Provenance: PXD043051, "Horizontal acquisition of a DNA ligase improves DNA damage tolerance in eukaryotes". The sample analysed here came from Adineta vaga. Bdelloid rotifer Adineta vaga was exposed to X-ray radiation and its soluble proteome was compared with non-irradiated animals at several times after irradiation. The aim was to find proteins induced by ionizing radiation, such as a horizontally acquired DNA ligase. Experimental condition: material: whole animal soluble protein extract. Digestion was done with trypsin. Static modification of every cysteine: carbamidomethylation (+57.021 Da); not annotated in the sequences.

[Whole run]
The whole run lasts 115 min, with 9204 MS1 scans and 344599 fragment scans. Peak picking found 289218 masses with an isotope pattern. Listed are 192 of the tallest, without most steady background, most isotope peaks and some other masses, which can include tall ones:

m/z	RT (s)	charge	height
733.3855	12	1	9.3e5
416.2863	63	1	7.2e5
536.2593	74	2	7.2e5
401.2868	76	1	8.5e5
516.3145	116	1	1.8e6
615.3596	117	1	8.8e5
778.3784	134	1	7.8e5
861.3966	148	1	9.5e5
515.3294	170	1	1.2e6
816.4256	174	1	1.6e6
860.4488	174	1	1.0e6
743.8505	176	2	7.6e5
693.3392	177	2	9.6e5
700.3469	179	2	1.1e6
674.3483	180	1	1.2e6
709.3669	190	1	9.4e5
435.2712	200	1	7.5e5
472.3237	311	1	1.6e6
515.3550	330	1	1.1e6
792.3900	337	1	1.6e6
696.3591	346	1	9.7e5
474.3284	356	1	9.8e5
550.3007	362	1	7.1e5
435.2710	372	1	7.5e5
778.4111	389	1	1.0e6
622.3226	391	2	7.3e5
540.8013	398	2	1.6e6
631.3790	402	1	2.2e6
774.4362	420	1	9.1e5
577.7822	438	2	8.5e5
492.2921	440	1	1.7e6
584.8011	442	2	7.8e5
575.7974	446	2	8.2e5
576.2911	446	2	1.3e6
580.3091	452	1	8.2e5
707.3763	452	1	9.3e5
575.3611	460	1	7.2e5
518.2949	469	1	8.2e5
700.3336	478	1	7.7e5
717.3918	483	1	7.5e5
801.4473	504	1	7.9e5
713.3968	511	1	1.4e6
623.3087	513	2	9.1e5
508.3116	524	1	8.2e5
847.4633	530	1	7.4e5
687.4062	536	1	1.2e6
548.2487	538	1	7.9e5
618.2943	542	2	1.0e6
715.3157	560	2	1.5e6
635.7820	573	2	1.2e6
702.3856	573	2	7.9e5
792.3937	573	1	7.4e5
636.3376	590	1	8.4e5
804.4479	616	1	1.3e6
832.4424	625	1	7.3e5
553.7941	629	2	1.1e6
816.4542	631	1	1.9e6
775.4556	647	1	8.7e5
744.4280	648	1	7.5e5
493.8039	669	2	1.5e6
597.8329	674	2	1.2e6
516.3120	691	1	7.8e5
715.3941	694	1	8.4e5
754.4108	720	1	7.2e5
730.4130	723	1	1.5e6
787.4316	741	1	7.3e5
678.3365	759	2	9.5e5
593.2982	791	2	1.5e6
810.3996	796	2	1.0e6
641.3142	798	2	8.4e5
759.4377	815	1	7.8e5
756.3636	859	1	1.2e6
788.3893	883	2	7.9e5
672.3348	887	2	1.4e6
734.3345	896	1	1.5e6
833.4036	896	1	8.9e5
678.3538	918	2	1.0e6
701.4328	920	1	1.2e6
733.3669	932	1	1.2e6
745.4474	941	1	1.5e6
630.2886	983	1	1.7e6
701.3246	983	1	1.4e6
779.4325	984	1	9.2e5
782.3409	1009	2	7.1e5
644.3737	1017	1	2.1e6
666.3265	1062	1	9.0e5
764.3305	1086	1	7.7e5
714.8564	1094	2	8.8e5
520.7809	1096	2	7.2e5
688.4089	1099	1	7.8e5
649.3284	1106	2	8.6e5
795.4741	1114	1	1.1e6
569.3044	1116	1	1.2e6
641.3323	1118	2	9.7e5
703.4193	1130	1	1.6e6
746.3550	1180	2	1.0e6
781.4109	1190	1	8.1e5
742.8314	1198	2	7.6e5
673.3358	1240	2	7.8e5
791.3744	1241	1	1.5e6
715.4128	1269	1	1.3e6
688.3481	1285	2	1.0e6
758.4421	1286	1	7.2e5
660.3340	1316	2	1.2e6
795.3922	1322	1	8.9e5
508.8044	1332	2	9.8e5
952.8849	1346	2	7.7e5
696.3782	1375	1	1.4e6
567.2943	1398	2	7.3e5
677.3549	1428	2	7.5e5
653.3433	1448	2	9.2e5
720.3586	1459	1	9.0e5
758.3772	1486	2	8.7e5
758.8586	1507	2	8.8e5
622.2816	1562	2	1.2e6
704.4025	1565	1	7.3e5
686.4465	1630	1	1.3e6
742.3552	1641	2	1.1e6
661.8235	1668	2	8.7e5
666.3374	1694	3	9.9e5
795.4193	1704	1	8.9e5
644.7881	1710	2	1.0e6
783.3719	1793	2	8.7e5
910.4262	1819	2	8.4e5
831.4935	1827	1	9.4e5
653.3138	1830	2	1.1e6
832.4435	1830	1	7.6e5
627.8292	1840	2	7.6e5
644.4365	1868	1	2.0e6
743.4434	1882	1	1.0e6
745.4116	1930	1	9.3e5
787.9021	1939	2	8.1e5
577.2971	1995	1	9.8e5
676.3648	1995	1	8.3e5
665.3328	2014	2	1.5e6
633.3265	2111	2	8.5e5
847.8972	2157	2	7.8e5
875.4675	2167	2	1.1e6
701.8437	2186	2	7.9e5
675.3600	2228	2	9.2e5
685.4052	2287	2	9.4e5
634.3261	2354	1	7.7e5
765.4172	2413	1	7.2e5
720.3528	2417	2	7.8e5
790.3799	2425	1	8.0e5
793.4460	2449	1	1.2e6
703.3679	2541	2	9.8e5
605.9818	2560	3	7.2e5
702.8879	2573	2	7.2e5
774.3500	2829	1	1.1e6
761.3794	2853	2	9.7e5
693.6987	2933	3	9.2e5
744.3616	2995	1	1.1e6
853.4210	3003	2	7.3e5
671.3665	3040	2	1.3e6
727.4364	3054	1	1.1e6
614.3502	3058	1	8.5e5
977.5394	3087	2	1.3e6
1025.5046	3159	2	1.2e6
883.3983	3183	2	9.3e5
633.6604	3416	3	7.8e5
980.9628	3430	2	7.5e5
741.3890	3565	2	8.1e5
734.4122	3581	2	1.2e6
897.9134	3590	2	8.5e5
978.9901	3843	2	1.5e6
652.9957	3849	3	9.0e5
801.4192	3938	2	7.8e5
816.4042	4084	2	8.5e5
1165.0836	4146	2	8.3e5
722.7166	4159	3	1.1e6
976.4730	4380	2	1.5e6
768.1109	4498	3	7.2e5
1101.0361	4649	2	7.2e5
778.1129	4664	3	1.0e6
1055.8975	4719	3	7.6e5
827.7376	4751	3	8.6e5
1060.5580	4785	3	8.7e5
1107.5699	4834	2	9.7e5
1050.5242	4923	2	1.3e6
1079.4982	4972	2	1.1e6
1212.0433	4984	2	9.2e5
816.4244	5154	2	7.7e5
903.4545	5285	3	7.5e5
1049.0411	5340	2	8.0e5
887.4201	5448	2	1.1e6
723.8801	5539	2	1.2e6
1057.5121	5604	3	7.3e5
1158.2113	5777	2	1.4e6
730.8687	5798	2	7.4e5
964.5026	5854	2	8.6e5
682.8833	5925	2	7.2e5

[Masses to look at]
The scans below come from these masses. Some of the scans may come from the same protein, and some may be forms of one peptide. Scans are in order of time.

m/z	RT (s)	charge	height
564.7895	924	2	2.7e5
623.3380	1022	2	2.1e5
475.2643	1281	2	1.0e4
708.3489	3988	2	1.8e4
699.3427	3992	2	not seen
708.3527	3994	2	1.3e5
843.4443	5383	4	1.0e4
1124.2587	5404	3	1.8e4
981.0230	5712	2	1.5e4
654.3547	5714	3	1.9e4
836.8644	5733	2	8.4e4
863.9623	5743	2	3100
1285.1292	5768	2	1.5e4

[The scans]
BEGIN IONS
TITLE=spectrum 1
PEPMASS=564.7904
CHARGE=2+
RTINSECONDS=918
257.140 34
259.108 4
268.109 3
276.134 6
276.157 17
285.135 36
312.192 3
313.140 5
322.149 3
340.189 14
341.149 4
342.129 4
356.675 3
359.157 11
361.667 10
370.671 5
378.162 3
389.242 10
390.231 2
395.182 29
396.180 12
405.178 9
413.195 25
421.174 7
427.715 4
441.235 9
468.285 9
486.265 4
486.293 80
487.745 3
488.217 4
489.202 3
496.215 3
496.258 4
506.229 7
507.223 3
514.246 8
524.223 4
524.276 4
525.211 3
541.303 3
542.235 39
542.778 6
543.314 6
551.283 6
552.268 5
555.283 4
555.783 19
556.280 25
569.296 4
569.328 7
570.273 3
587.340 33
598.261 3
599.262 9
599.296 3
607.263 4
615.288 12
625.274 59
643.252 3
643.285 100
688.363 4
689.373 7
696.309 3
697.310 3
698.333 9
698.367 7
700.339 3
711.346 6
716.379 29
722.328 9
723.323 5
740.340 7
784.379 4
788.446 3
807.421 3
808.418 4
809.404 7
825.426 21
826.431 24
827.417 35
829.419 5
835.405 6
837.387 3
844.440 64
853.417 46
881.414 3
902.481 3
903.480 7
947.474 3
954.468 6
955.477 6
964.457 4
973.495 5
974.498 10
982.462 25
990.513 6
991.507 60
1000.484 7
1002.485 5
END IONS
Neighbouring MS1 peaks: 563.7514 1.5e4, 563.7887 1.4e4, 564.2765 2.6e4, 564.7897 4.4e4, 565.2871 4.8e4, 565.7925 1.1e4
Best match: HFQETPLEK (confidence 99%)
Protein: Glucose-6-phosphate isomerase (EDS130_LOCUS468, A0A813MJI7, Adineta ricciae)
Assignments: 257.140 a2 | 276.134 internal FQ | 276.157 y2 | 285.135 b2 | 312.192 internal TPL | 313.140 b5-H2O^2+ | 322.149 b5^2+ | 340.189 internal PLE | 341.149 internal QET-H2O | 359.157 internal QET | 361.667 b6-H2O^2+ | 370.671 b6^2+ | 389.242 y3 | 395.182 b3-H2O | 405.178 internal FQE | 413.195 b3 | 441.235 internal ETPL | 468.285 y4-H2O | 486.293 y4 | 487.745 y8-NH3^2+ | 496.258 y8^2+ | 524.223 b4-H2O | 525.211 b4-NH3 | 542.235 b4 | 555.783 precursor-H2O^2+ | 556.280 precursor-NH3^2+ | 569.328 y5-H2O | 587.340 y5 | 615.288 a5 | 625.274 b5-H2O | 643.285 b5 | 698.367 y6-H2O | 716.379 y6 | 722.328 b6-H2O | 723.323 b6-NH3 | 740.340 b6 | 825.426 a7 | 826.431 y7-H2O | 827.417 y7-NH3 | 835.405 b7-H2O | 844.440 y7 | 853.417 b7 | 954.468 a8 | 955.477 a8 isotope | 964.457 b8-H2O | 973.495 y8-H2O | 974.498 y8-NH3 | 982.462 b8 | 991.507 y8

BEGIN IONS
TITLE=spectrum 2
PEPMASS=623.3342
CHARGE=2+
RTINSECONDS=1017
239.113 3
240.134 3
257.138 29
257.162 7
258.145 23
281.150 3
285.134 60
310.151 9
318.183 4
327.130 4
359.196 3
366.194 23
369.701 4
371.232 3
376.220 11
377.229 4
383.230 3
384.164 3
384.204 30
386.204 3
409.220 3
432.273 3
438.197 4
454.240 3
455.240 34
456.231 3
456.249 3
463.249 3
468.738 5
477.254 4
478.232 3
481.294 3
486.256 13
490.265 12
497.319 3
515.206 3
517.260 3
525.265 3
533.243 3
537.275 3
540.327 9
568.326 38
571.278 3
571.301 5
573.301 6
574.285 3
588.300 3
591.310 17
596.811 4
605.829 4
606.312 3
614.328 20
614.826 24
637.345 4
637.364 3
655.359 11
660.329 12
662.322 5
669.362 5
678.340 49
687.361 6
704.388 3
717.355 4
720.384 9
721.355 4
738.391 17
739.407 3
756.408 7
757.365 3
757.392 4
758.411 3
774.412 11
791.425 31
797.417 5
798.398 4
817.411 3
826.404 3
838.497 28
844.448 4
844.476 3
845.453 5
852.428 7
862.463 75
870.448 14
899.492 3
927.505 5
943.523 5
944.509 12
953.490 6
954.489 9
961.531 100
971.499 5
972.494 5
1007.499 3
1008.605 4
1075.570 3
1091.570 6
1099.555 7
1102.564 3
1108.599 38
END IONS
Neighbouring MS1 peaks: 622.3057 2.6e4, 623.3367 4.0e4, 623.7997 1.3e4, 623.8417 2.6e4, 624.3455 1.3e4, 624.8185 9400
Best match: HFVALSTNTQK (confidence 99%)
Protein: Glucose-6-phosphate isomerase (EDS130_LOCUS468, A0A813MJI7, Adineta ricciae)
Assignments: 257.138 a2 | 257.162 y2-H2O | 258.145 y2-NH3 | 285.134 b2 | 318.183 internal FVA | 359.196 y3-NH3 | 366.194 b3-H2O | 369.701 b7-H2O^2+ | 371.232 internal VALS | 376.220 y3 | 384.204 b3 | 455.240 b4 | 477.254 b9-H2O^2+ | 486.256 b9^2+ | 490.265 y4 | 540.327 a5 | 568.326 b5 | 573.301 y5-H2O | 574.285 y5-NH3 | 591.310 y5 | 614.328 precursor-H2O^2+ | 614.826 precursor-NH3^2+ | 637.345 b6-H2O | 655.359 b6 | 660.329 y6-H2O | 678.340 y6 | 738.391 b7-H2O | 756.408 b7 | 774.412 y7-NH3 | 791.425 y7 | 844.448 y8-H2O | 852.428 b8-H2O | 862.463 y8 | 870.448 b8 | 943.523 y9-H2O | 944.509 y9-NH3 | 953.490 b9-H2O | 961.531 y9 | 971.499 b9 | 972.494 b9 isotope | 1091.570 y10-NH3 | 1099.555 b10 | 1108.599 y10

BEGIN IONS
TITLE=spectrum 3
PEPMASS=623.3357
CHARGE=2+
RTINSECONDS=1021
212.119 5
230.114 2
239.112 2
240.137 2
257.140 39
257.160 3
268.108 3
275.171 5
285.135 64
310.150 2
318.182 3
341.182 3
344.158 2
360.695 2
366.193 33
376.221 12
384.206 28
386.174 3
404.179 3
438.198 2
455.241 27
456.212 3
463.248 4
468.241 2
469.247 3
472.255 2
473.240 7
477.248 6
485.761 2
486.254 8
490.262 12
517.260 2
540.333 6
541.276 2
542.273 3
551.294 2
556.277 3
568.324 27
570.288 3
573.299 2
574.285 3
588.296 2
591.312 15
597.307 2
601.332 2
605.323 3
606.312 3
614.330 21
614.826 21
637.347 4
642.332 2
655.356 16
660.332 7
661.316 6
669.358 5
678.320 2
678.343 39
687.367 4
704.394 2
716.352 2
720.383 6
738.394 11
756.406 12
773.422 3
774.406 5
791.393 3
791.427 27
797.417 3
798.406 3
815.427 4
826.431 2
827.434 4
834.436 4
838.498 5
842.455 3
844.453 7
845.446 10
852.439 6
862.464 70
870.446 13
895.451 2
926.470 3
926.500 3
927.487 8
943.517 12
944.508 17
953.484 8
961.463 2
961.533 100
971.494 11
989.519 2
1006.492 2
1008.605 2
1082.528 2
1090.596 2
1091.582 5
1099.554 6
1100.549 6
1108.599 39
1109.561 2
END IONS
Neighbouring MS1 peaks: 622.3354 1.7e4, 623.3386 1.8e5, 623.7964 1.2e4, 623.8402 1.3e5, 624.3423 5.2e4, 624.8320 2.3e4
The same precursor as scan 2 and at about the same time. The peaks in common include that scan's y3, y4, y5, y6, y7, y8, y9 and y10.
Best match: HFVALSTNTQK (confidence 99%)
Protein: Glucose-6-phosphate isomerase (EDS130_LOCUS468, A0A813MJI7, Adineta ricciae)
Assignments: 230.114 internal TQ | 257.140 a2 | 257.160 y2-H2O | 275.171 y2 | 285.135 b2 | 318.182 internal FVA | 344.158 internal NTQ | 366.193 b3-H2O | 376.221 y3 | 384.206 b3 | 404.179 internal STNT | 455.241 b4 | 472.255 y4-H2O | 473.240 y4-NH3 | 477.248 b9-H2O^2+ | 486.254 b9^2+ | 490.262 y4 | 540.333 a5 | 541.276 b10-H2O^2+ | 568.324 b5 | 573.299 y5-H2O | 574.285 y5-NH3 | 591.312 y5 | 614.330 precursor-H2O^2+ | 614.826 precursor-NH3^2+ | 637.347 b6-H2O | 655.356 b6 | 660.332 y6-H2O | 661.316 y6-NH3 | 678.343 y6 | 738.394 b7-H2O | 756.406 b7 | 773.422 y7-H2O | 774.406 y7-NH3 | 791.427 y7 | 842.455 a8 | 844.453 y8-H2O | 845.446 y8-NH3 | 852.439 b8-H2O | 862.464 y8 | 870.446 b8 | 943.517 y9-H2O | 944.508 y9-NH3 | 953.484 b9-H2O | 961.533 y9 | 971.494 b9 | 1082.528 b10-NH3 | 1090.596 y10-H2O | 1091.582 y10-NH3 | 1099.554 b10 | 1100.549 b10 isotope | 1108.599 y10

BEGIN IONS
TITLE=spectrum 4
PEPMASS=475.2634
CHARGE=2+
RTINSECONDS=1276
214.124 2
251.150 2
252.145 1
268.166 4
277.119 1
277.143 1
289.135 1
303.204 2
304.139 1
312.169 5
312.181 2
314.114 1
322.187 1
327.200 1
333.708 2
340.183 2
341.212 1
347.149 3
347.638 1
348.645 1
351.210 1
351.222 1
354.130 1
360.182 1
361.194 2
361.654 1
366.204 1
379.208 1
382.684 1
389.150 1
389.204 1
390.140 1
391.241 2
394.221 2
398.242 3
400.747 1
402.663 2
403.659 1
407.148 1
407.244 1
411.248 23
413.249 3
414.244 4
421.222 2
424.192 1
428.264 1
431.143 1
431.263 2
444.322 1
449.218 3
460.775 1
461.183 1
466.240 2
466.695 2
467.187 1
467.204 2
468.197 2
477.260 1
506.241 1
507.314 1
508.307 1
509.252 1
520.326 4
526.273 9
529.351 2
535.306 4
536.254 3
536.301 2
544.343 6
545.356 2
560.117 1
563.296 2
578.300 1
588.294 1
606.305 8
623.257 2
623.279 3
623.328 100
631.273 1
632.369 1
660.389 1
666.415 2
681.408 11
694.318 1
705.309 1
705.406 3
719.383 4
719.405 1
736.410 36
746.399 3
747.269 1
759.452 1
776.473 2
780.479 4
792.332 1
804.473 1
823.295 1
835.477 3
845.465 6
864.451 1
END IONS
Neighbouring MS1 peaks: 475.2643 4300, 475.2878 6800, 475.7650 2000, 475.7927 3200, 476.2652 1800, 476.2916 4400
Best match: NVIPDVHR (confidence 99%)
Protein: Glucose-6-phosphate isomerase (EDS130_LOCUS468, A0A813MJI7, Adineta ricciae)
Assignments: 312.169 y5^2+ | 312.181 y2 | 327.200 b3 | 379.208 b7-H2O^2+ | 394.221 y3-NH3 | 411.248 y3 | 449.218 internal PDVH | 509.252 y4-NH3 | 526.273 y4 | 606.305 y5-NH3 | 623.328 y5 | 719.383 y6-NH3 | 736.410 y6 | 835.477 y7

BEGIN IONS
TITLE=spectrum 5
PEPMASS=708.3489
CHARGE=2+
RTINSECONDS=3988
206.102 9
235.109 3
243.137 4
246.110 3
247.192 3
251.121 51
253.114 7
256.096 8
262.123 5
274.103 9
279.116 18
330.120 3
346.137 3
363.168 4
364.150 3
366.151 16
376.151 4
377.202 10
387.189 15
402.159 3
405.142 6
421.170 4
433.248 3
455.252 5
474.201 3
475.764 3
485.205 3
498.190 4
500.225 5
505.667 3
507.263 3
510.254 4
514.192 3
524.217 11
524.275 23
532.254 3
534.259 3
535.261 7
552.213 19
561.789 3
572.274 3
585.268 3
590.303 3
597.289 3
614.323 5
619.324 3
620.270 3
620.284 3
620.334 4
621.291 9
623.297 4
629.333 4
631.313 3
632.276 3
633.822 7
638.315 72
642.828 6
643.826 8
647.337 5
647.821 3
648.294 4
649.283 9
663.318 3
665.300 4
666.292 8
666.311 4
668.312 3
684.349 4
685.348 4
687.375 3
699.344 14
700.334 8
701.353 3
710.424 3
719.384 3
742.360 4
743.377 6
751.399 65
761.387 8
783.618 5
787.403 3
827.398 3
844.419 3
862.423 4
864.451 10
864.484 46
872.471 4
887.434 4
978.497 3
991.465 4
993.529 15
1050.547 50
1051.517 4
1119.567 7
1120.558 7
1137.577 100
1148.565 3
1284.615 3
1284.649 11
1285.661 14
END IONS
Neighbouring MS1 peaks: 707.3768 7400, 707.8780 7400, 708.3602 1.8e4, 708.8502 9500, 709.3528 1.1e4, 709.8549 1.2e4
Best match: MFSGELINFTEK (confidence 99%)
Protein: Glucose-6-phosphate isomerase (EDS130_LOCUS468, A0A813MJI7, Adineta ricciae)
Assignments: 235.109 internal FS | 243.137 internal EL | 251.121 a2 | 256.096 internal SGE-H2O | 274.103 internal SGE | 279.116 b2 | 363.168 internal NFT | 366.151 b3 | 377.202 y3 | 387.189 internal SGEL | 421.170 internal FSGE | 524.217 a5 | 524.275 y4 | 552.213 b5 | 621.291 y5-NH3 | 633.822 y11-H2O^2+ | 638.315 y5 | 642.828 y11^2+ | 665.300 b6 | 699.344 precursor-H2O^2+ | 751.399 y6 | 864.484 y7 | 993.529 y8 | 1050.547 y9 | 1119.567 y10-H2O | 1120.558 y10-NH3 | 1137.577 y10 | 1284.649 y11 | 1285.661 y11 isotope

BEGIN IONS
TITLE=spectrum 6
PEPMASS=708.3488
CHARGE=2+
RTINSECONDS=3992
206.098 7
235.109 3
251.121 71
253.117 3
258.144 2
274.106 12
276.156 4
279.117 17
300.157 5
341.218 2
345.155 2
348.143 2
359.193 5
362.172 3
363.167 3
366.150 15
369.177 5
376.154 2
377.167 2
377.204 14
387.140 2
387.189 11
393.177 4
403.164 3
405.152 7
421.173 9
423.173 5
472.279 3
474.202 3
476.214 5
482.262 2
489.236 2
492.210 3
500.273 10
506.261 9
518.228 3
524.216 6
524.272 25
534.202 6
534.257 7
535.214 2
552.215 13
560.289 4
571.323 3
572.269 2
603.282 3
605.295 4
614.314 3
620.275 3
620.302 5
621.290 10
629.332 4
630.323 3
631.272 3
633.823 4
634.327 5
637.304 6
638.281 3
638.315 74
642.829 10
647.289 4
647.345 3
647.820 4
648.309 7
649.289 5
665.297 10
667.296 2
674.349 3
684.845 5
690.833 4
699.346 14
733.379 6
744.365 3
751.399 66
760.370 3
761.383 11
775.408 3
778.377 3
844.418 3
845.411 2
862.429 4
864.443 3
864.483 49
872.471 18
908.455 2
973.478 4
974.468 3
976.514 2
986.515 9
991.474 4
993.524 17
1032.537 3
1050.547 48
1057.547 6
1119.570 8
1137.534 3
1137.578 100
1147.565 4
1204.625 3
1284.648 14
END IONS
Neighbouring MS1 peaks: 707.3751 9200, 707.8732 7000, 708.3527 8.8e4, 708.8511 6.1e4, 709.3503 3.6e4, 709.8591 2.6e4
The same precursor as scan 5 and at about the same time. Recurring here: that scan's y5, y6, y7, y8, y9, y10, y11 and y11^2+.
Best match: MFSGELINFTEK (confidence 99%)
Protein: Glucose-6-phosphate isomerase (EDS130_LOCUS468, A0A813MJI7, Adineta ricciae)
Assignments: 235.109 internal FS | 251.121 a2 | 258.144 y2-H2O | 274.106 internal SGE | 276.156 y2 | 279.117 b2 | 300.157 internal GEL | 341.218 internal LIN | 345.155 internal NFT-H2O | 359.193 y3-H2O | 363.167 internal NFT | 366.150 b3 | 377.204 y3 | 387.189 internal SGEL | 421.173 internal FSGE | 423.173 b4 | 492.210 internal NFTE | 506.261 y4-H2O | 524.216 a5 | 524.272 y4 | 534.202 b5-H2O | 552.215 b5 | 560.289 y10-H2O^2+ | 620.302 y5-H2O | 621.290 y5-NH3 | 633.823 y11-H2O^2+ | 634.327 y11-H2O^2+ isotope | 637.304 a6 | 638.315 y5 | 642.829 y11^2+ | 647.289 b6-H2O | 665.297 b6 | 699.346 precursor-H2O^2+ | 751.399 y6 | 760.370 b7-H2O | 778.377 b7 | 864.483 y7 | 993.524 y8 | 1032.537 y9-H2O | 1050.547 y9 | 1119.570 y10-H2O | 1137.578 y10 | 1284.648 y11

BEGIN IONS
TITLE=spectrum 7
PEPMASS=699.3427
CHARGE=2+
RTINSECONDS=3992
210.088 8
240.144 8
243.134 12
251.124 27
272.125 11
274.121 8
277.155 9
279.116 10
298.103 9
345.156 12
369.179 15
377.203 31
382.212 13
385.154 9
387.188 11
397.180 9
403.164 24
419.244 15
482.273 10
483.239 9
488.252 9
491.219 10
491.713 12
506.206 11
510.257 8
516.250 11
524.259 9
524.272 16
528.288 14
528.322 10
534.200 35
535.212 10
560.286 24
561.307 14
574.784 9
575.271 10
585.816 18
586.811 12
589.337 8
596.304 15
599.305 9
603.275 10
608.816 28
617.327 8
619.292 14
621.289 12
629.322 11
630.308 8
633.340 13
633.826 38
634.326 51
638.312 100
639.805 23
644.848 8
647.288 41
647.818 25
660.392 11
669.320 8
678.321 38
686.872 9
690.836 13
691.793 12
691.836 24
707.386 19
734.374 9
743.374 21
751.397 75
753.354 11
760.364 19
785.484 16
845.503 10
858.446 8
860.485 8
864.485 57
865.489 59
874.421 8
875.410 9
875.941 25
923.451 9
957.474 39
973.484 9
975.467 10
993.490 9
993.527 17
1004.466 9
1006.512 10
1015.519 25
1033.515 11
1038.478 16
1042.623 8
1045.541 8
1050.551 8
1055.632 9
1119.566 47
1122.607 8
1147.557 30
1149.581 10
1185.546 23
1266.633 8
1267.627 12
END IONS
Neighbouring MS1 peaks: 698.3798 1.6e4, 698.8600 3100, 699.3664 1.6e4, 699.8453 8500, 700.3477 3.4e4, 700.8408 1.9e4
Compared with scan 6, this peptide measures about 18.01 Da lighter. Recurring here: that scan's b2, y3, y4, y5, y6, y7, y8 and y9. Moved by the same mass: that scan's b5 to 534.200, b6 to 647.288, b7 to 760.364, y10 to 1119.566, y11 to 1266.633.
Best match: MFS(-h2o)GELINFTEK (confidence 90%)
Protein: Glucose-6-phosphate isomerase (EDS130_LOCUS468, A0A813MJI7, Adineta ricciae)
Assignments: 251.124 a2 | 274.121 internal FS(-h2o)G | 279.116 b2 | 369.179 internal S(-h2o)GEL | 377.203 y3 | 403.164 internal FS(-h2o)GE | 488.252 y8-H2O^2+ | 506.206 a5 | 524.272 y4 | 534.200 b5 | 560.286 y10^2+ | 619.292 a6 | 621.289 y5-NH3 | 633.826 y11^2+ | 634.326 y11^2+ isotope | 638.312 y5 | 647.288 b6 | 690.836 precursor-NH3^2+ | 734.374 y6-NH3 | 751.397 y6 | 760.364 b7 | 864.485 y7 | 865.489 y7 isotope | 874.421 b8 | 993.527 y8 | 1004.466 b9-NH3 | 1033.515 y9-NH3 | 1050.551 y9 | 1119.566 y10 | 1266.633 y11 | 1267.627 y11 isotope

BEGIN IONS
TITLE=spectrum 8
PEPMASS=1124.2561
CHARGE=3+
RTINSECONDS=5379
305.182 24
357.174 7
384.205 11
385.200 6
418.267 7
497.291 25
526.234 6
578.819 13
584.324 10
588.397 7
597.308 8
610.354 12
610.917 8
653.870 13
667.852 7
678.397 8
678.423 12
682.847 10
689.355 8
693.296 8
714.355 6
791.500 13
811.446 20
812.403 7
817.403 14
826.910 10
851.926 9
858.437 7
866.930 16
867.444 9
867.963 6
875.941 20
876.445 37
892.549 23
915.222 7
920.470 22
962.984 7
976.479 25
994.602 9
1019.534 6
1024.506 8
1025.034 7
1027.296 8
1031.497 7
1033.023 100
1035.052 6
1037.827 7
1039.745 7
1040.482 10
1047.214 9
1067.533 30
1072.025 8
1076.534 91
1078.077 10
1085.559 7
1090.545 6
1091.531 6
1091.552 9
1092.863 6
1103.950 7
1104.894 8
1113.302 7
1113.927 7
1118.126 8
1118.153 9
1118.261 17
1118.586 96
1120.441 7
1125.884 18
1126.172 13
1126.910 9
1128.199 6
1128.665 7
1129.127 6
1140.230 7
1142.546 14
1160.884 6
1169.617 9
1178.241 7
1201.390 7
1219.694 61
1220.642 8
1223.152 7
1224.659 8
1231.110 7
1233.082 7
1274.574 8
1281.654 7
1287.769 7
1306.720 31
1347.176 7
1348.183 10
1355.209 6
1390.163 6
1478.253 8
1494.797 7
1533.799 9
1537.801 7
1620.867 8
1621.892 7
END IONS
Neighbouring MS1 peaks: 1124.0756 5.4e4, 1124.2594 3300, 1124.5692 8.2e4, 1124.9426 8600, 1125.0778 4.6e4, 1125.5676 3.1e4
Best match: AHFVSNIDGTHISETVSK(fo)LSPETTLFIIASK (confidence 10%); AHFVSNIDGTHISETVS(fo)KLSPETTLFIIASK (confidence 5%); AHFVSNIDGTHIS(fo)ETVSKLSPETTLFIIASK (confidence 5%); AHFVS(fo)NIDGTHISETVSKLSPETTLFIIASK (confidence 5%)
The doubt is over which residue is modified.
Protein: Glucose-6-phosphate isomerase (EDS130_LOCUS468, A0A813MJI7, Adineta ricciae), if the peptide is right
Assignments (first sequence): 305.182 y3 | 384.205 internal HFV | 385.200 b7^2+ | 418.267 y4 | 610.354 y11^2+ | 653.870 y12^2+ | 678.423 y6 | 689.355 internal PETTLF | 791.500 y7 | 892.549 y8 | 976.479 b18^2+ | 1024.506 b19-NH3^2+ | 1033.023 b19^2+ | 1067.533 b20-H2O^2+ | 1076.534 b20^2+ | 1118.261 precursor-H2O^3+ | 1118.586 precursor-NH3^3+ | 1219.694 y11 | 1231.110 b23-H2O^2+ | 1306.720 y12 | 1347.176 b25^2+ | 1533.799 b28^2+

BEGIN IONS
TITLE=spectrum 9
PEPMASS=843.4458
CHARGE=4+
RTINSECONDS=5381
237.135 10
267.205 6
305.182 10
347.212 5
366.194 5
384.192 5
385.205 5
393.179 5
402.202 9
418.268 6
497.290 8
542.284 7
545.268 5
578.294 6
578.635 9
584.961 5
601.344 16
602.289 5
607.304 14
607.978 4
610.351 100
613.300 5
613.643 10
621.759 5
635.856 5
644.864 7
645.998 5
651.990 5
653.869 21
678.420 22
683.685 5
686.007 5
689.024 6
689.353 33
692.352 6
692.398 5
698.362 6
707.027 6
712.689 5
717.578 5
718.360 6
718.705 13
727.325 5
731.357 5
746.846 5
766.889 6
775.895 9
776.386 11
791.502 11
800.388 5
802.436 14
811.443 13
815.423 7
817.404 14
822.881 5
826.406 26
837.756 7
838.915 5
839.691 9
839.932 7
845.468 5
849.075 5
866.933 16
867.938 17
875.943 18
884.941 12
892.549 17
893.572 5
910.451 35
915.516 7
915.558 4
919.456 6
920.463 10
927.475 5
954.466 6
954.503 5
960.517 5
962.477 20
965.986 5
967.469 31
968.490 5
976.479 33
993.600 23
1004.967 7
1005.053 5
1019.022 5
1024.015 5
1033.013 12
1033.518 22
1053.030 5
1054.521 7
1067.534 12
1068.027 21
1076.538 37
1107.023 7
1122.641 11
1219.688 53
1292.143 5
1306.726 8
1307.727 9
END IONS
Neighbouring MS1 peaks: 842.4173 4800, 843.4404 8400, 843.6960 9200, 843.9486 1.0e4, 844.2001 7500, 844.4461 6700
Best match: AHFVSNIDGTHIS(fo)ETVSKLSPETTLFIIASK (confidence 5%); AHFVSNIDGTHISETVS(fo)KLSPETTLFIIASK (confidence 5%); AHFVSNIDGT(fo)HISETVSKLSPETTLFIIASK (confidence 5%); AHFVSNIDGTHISET(fo)VSKLSPETTLFIIASK (confidence 5%)
The doubt is over which residue is modified.
Protein: Glucose-6-phosphate isomerase (EDS130_LOCUS468, A0A813MJI7, Adineta ricciae), if the peptide is right
Assignments (first sequence): 305.182 y3 | 385.205 b7^2+ | 418.268 y4 | 542.284 internal PETTL | 601.344 y11-H2O^2+ | 610.351 y11^2+ | 644.864 y12-H2O^2+ | 653.869 y12^2+ | 678.420 y6 | 689.024 b19^3+ | 689.353 internal PETTLF | 791.502 y7 | 892.549 y8 | 967.469 b18-H2O^2+ | 976.479 b18^2+ | 993.600 y9 | 1024.015 b19-H2O^2+ | 1033.013 b19^2+ | 1033.518 b19^2+ isotope | 1067.534 b20-H2O^2+ | 1068.027 b20-NH3^2+ | 1076.538 b20^2+ | 1122.641 y10 | 1219.688 y11 | 1306.726 y12 | 1307.727 y12 isotope

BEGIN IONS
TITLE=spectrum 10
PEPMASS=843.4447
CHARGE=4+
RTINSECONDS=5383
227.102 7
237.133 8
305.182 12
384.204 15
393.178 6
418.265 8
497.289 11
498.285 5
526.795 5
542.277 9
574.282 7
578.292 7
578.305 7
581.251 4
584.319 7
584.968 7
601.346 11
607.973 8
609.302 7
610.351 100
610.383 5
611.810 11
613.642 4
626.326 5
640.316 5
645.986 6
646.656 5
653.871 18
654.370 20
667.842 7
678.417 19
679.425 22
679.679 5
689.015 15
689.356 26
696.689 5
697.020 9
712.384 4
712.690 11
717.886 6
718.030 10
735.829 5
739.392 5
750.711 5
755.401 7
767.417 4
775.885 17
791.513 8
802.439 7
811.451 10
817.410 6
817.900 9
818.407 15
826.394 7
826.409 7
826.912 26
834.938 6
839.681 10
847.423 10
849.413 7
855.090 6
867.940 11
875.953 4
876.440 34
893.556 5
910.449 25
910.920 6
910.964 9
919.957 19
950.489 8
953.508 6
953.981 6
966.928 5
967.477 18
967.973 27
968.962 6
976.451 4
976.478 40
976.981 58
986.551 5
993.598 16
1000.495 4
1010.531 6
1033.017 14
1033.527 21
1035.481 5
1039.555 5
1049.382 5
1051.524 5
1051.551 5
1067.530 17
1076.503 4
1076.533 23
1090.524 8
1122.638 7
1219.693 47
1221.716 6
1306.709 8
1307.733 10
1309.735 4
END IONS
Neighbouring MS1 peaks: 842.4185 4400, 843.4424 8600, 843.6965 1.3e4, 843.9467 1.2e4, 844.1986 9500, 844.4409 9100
Best match: AHFVSNIDGTHISETVSK(fo)LSPETTLFIIASK (confidence 10%); AHFVSNIDGTHIS(fo)ETVSKLSPETTLFIIASK (confidence 5%); AHFVSNIDGTHISETVS(fo)KLSPETTLFIIASK (confidence 5%); AHFVSNIDGT(fo)HISETVSKLSPETTLFIIASK (confidence 5%)
The doubt is over which residue is modified.
Protein: Glucose-6-phosphate isomerase (EDS130_LOCUS468, A0A813MJI7, Adineta ricciae), if the peptide is right
Assignments (first sequence): 305.182 y3 | 384.204 internal HFV | 418.265 y4 | 542.277 b5 | 601.346 y11-H2O^2+ | 610.351 y11^2+ | 653.871 y12^2+ | 654.370 y12^2+ isotope | 678.417 y6 | 689.015 b19^3+ | 689.356 b19^3+ isotope | 718.030 b20^3+ | 967.477 b18-H2O^2+ | 967.973 b18-NH3^2+ | 976.478 b18^2+ | 976.981 b18^2+ isotope | 993.598 y9 | 1033.017 b19^2+ | 1033.527 b19^2+ isotope | 1067.530 b20-H2O^2+ | 1076.533 b20^2+ | 1122.638 y10 | 1219.693 y11

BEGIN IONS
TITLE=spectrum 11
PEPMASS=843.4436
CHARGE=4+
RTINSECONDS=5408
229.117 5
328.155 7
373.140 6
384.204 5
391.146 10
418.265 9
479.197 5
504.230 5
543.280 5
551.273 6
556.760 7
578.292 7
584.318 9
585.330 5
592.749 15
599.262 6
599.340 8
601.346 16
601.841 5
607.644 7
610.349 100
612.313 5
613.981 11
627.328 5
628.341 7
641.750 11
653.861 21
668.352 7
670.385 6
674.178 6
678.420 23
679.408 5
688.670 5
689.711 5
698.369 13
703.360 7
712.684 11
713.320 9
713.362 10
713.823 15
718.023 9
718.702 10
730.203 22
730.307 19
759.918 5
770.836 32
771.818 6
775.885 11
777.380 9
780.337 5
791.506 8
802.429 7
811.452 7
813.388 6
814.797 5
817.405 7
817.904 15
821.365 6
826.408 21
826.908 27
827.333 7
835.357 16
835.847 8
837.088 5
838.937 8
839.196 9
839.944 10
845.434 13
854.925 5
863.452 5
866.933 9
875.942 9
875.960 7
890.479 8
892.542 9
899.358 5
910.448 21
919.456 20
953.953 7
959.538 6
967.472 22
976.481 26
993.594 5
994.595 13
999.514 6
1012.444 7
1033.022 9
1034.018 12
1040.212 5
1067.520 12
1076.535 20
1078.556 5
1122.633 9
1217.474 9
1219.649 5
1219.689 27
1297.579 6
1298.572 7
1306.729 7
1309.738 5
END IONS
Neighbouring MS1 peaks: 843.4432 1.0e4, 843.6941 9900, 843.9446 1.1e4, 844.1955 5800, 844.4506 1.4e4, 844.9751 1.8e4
Best match: AHFVSNIDGTHISETVS(fo)KLSPETTLFIIASK (confidence 10%); AHFVS(fo)NIDGTHISETVSKLSPETTLFIIASK (confidence 5%); AHFVSNIDGTHISETVSK(fo)LSPETTLFIIASK (confidence 5%); AHFVSNIDGTHIS(fo)ETVSKLSPETTLFIIASK (confidence 5%)
The doubt is over which residue is modified.
Protein: Glucose-6-phosphate isomerase (EDS130_LOCUS468, A0A813MJI7, Adineta ricciae), if the peptide is right
Assignments (first sequence): 384.204 internal HFV | 418.265 y4 | 601.346 y11-H2O^2+ | 601.841 y11-NH3^2+ | 610.349 y11^2+ | 653.861 y12^2+ | 678.420 y6 | 718.023 b20^3+ | 791.506 y7 | 838.937 precursor-H2O^4+ | 839.196 precursor-NH3^4+ | 854.925 b16^2+ | 892.542 y8 | 967.472 b18-H2O^2+ | 976.481 b18^2+ | 993.594 y9 | 1033.022 b19^2+ | 1067.520 b20-H2O^2+ | 1076.535 b20^2+ | 1122.633 y10 | 1219.689 y11 | 1306.729 y12

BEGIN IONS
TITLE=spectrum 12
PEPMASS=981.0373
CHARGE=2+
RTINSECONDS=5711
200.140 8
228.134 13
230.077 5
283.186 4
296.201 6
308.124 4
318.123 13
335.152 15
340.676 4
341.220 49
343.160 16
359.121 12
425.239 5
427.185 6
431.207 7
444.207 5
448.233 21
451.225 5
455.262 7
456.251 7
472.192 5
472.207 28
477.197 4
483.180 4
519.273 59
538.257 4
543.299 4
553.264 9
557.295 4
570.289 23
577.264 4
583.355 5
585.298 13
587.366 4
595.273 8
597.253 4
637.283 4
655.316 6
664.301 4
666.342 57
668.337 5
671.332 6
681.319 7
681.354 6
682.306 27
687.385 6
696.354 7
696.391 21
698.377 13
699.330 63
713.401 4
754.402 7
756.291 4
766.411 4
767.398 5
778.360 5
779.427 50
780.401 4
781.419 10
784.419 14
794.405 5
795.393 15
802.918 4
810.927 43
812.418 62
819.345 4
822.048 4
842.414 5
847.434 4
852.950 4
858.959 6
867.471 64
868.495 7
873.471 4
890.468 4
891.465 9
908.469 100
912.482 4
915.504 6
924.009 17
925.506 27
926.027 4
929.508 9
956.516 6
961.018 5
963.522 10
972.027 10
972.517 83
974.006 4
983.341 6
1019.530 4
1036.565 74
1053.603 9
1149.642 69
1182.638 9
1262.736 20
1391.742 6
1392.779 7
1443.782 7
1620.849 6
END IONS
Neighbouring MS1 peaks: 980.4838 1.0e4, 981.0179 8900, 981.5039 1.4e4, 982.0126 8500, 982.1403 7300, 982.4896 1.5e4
Best match: NLINDEILKELFALCR (confidence 99%)
Protein: Glucose-6-phosphate isomerase (EDS130_LOCUS468, A0A813MJI7, Adineta ricciae)
Assignments: 200.140 a2 | 228.134 b2 | 230.077 internal ND | 318.123 y2-NH3 | 335.152 y2 | 341.220 b3 | 343.160 internal IND | 359.121 internal NDE | 431.207 y3-NH3 | 448.233 y3 | 455.262 b4 | 472.207 internal INDE | 519.273 y4 | 553.264 b5-NH3 | 570.289 b5 | 666.342 y5 | 681.319 b6-H2O | 682.306 b6-NH3 | 687.385 y11-H2O^2+ | 696.391 y11^2+ | 699.330 b6 | 779.427 y6 | 784.419 a7 | 794.405 b7-H2O | 795.393 b7-NH3 | 810.927 y13^2+ | 812.418 b7 | 858.959 y14-NH3^2+ | 867.471 y14^2+ | 890.468 y7-H2O | 908.469 y7 | 915.504 y15-NH3^2+ | 924.009 y15^2+ | 925.506 b8 | 972.027 precursor-H2O^2+ | 972.517 precursor-NH3^2+ | 1019.530 y8-NH3 | 1036.565 y8 | 1053.603 b9 | 1149.642 y9 | 1182.638 b10 | 1262.736 y10 | 1620.849 y13

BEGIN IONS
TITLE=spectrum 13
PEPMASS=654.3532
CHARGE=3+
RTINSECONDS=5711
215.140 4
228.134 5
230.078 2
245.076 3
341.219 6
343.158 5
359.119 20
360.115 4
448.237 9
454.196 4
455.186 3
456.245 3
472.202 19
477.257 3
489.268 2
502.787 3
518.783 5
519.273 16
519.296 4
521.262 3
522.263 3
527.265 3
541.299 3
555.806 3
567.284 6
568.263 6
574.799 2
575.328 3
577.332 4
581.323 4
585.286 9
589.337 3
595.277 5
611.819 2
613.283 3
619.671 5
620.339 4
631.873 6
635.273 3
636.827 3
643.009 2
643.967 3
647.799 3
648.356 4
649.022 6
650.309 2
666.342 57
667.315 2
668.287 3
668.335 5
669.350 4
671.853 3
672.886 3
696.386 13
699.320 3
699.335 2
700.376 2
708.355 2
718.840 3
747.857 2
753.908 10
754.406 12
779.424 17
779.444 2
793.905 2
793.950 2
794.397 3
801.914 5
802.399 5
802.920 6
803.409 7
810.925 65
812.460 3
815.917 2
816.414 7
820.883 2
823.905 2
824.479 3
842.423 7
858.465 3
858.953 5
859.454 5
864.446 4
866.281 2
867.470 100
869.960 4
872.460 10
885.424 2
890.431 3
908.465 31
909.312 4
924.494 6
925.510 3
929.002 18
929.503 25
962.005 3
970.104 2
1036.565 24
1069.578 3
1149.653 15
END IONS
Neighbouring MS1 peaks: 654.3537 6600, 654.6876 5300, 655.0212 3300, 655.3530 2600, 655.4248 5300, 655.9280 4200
The same neutral mass as scan 12, in a different charge state and at about the same time. Shared peaks include that scan's y5, y6, y7, y8, y9, y11^2+, y13^2+ and y14^2+.
Best match: NLINDEILKELFALCR (confidence 99%)
Protein: Glucose-6-phosphate isomerase (EDS130_LOCUS468, A0A813MJI7, Adineta ricciae)
Assignments: 228.134 b2 | 230.078 internal ND | 245.076 internal DE | 341.219 b3 | 359.119 internal NDE | 448.237 y3 | 456.245 internal LIND | 472.202 internal INDE | 518.783 y8^2+ | 519.273 y4 | 575.328 y9^2+ | 631.873 y10^2+ | 648.356 b11^2+ | 666.342 y5 | 696.386 y11^2+ | 699.335 b6 | 753.908 y12^2+ | 754.406 y12^2+ isotope | 779.424 y6 | 794.397 b7-H2O | 801.914 y13-H2O^2+ | 802.399 y13-NH3^2+ | 810.925 y13^2+ | 858.465 y14-H2O^2+ | 858.953 y14-NH3^2+ | 859.454 y14-NH3^2+ isotope | 867.470 y14^2+ | 908.465 y7 | 925.510 b8 | 1036.565 y8 | 1149.653 y9

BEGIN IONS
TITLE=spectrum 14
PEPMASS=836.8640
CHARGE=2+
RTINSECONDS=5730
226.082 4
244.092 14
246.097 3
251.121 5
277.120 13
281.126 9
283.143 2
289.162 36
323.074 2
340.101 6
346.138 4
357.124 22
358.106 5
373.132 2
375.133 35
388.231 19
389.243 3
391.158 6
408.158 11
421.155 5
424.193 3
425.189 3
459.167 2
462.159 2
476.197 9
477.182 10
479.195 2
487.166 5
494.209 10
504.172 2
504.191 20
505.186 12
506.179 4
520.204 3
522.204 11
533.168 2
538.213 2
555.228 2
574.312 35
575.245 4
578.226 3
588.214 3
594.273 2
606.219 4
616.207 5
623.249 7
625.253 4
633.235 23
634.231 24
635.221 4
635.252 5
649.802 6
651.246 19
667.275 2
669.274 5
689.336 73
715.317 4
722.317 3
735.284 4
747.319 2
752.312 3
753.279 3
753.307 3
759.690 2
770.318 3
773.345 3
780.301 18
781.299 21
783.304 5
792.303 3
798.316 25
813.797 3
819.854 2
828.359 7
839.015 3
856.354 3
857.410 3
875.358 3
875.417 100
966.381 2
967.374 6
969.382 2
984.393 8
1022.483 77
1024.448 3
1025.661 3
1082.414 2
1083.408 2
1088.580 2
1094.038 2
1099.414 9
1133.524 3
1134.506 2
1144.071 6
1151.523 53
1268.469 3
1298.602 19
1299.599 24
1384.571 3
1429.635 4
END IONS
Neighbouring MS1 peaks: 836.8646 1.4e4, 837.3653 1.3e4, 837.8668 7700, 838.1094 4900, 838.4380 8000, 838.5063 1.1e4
Best match: ENMFEFWDWVGGR (confidence 99%)
Protein: Glucose-6-phosphate isomerase (EDS130_LOCUS468, A0A813MJI7, Adineta ricciae)
Assignments: 226.082 b2-H2O | 244.092 b2 | 277.120 internal FE | 289.162 y3 | 357.124 b3-H2O | 358.106 b3-NH3 | 375.133 b3 | 388.231 y4 | 408.158 internal MFE | 494.209 a4 | 504.191 b4-H2O | 522.204 b4 | 555.228 internal MFEF | 574.312 y5 | 578.226 internal EFWD | 623.249 a5 | 633.235 b5-H2O | 649.802 y10^2+ | 651.246 b5 | 689.336 y6 | 715.317 y11^2+ | 770.318 a6 | 780.301 b6-H2O | 781.299 b6-NH3 | 798.316 b6 | 828.359 precursor-NH3^2+ | 857.410 y7-H2O | 875.417 y7 | 966.381 b7-H2O | 967.374 b7-NH3 | 984.393 b7 | 1022.483 y8 | 1099.414 b8 | 1133.524 y9-H2O | 1134.506 y9-NH3 | 1151.523 y9 | 1268.469 b9-NH3 | 1298.602 y10 | 1299.599 y10 isotope | 1384.571 b10 | 1429.635 y11

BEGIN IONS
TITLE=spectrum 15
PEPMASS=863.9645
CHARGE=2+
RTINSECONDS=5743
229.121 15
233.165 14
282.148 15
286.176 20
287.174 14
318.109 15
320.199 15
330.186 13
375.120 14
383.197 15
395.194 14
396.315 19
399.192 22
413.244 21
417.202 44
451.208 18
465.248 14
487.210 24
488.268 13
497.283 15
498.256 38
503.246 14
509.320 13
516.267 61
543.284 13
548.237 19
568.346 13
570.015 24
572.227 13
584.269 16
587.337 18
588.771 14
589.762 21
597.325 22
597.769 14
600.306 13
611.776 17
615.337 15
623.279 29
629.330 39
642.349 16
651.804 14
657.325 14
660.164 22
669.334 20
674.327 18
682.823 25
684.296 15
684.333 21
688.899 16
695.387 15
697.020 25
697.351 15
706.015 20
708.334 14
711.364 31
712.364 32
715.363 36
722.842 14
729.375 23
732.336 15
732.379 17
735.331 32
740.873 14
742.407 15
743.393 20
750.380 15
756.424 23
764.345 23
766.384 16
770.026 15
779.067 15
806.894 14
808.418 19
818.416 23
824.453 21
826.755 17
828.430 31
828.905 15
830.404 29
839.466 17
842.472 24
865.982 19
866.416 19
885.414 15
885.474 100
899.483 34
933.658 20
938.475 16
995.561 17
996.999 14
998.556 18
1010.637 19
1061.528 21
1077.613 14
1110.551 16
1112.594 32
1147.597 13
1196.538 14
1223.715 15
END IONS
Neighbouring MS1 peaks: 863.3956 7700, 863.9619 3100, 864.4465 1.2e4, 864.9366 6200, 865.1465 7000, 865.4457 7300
Best match: SITDVVNIGIGGSDLGPL (confidence 90%)
Protein: Glucose-6-phosphate isomerase (EDS130_LOCUS468, A0A813MJI7, Adineta ricciae)
Assignments: 286.176 y3 | 399.192 b4-H2O | 417.202 b4 | 488.268 a5 | 498.256 b5-H2O | 516.267 b5 | 587.337 a6 | 597.325 b6-H2O | 615.337 b6 | 697.351 y8-H2O | 711.364 b7-H2O | 712.364 b7-NH3 | 715.363 y8 | 729.375 b7 | 824.453 b8-H2O | 828.430 y9 | 842.472 b8 | 885.474 y10 | 899.483 b9 | 998.556 y11 | 1112.594 y12

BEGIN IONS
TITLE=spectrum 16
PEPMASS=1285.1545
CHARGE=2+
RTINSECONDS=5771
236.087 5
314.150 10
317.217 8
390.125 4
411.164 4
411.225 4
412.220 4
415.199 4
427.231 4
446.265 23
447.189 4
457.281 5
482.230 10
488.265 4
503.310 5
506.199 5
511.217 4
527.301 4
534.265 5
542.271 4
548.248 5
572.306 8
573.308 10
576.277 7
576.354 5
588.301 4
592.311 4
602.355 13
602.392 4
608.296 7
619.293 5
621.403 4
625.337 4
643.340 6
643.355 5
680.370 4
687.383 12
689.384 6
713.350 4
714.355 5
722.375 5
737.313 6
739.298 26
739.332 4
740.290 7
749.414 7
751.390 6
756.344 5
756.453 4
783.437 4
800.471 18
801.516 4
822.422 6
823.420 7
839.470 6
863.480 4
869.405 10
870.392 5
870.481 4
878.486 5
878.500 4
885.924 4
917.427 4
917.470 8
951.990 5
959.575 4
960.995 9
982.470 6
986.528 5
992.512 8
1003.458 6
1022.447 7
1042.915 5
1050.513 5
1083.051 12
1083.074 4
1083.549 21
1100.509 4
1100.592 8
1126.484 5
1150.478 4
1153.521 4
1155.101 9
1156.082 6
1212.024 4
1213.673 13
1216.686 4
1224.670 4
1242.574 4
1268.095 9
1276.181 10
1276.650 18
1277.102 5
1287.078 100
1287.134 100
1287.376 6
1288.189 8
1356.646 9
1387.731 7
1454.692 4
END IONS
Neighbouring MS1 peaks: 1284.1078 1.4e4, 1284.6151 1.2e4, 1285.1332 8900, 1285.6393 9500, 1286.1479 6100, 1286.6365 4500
Best match: IFIQGQIWNINSYDQFGVELGK (confidence 99%)
Protein: a variant or close relative of Glucose-6-phosphate isomerase (EDS130_LOCUS468, A0A813MJI7, Adineta ricciae)
Assignments: 317.217 y3 | 427.231 internal IQGQ | 446.265 y4 | 527.301 internal IWNI | 542.271 internal QIWN | 602.355 y6 | 687.383 b6 | 749.414 y7 | 783.437 b7-NH3 | 800.471 b7 | 986.528 b8 | 992.512 y9 | 1083.549 b9-NH3 | 1100.592 b9 | 1155.101 y20^2+ | 1213.673 b10 | 1276.650 precursor-NH3^2+ | 1356.646 y12

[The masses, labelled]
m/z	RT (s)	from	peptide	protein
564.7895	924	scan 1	HFQETPLEK	Glucose-6-phosphate isomerase (A0A813MJI7)
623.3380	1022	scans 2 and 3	HFVALSTNTQK	Glucose-6-phosphate isomerase (A0A813MJI7)
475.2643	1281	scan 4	NVIPDVHR	Glucose-6-phosphate isomerase (A0A813MJI7)
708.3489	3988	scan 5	MFSGELINFTEK	Glucose-6-phosphate isomerase (A0A813MJI7)
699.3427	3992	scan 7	MFS(-h2o)GELINFTEK	Glucose-6-phosphate isomerase (A0A813MJI7)
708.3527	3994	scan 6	MFSGELINFTEK	Glucose-6-phosphate isomerase (A0A813MJI7)
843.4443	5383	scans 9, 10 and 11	AHFVSNIDGTHISETVS(fo)KLSPETTLFIIASK (only a guess)	Glucose-6-phosphate isomerase (A0A813MJI7), if the peptide is right
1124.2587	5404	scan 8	AHFVSNIDGTHISETVSK(fo)LSPETTLFIIASK (only a guess)	Glucose-6-phosphate isomerase (A0A813MJI7), if the peptide is right
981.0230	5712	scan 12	NLINDEILKELFALCR	Glucose-6-phosphate isomerase (A0A813MJI7)
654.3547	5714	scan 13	NLINDEILKELFALCR	Glucose-6-phosphate isomerase (A0A813MJI7)
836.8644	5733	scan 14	ENMFEFWDWVGGR	Glucose-6-phosphate isomerase (A0A813MJI7)
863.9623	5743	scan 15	SITDVVNIGIGGSDLGPL	Glucose-6-phosphate isomerase (A0A813MJI7)
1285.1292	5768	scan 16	IFIQGQIWNINSYDQFGVELGK	a variant or close relative of Glucose-6-phosphate isomerase (A0A813MJI7)

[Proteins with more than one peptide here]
- Scans 1, 2, 3, 4, 5, 6, 7, 12, 13, 14, 15 and 16: 8 peptides of Glucose-6-phosphate isomerase (EDS130_LOCUS468, A0A813MJI7, Adineta ricciae) or of its close relatives. Scans 8, 9, 10 and 11 may belong here too.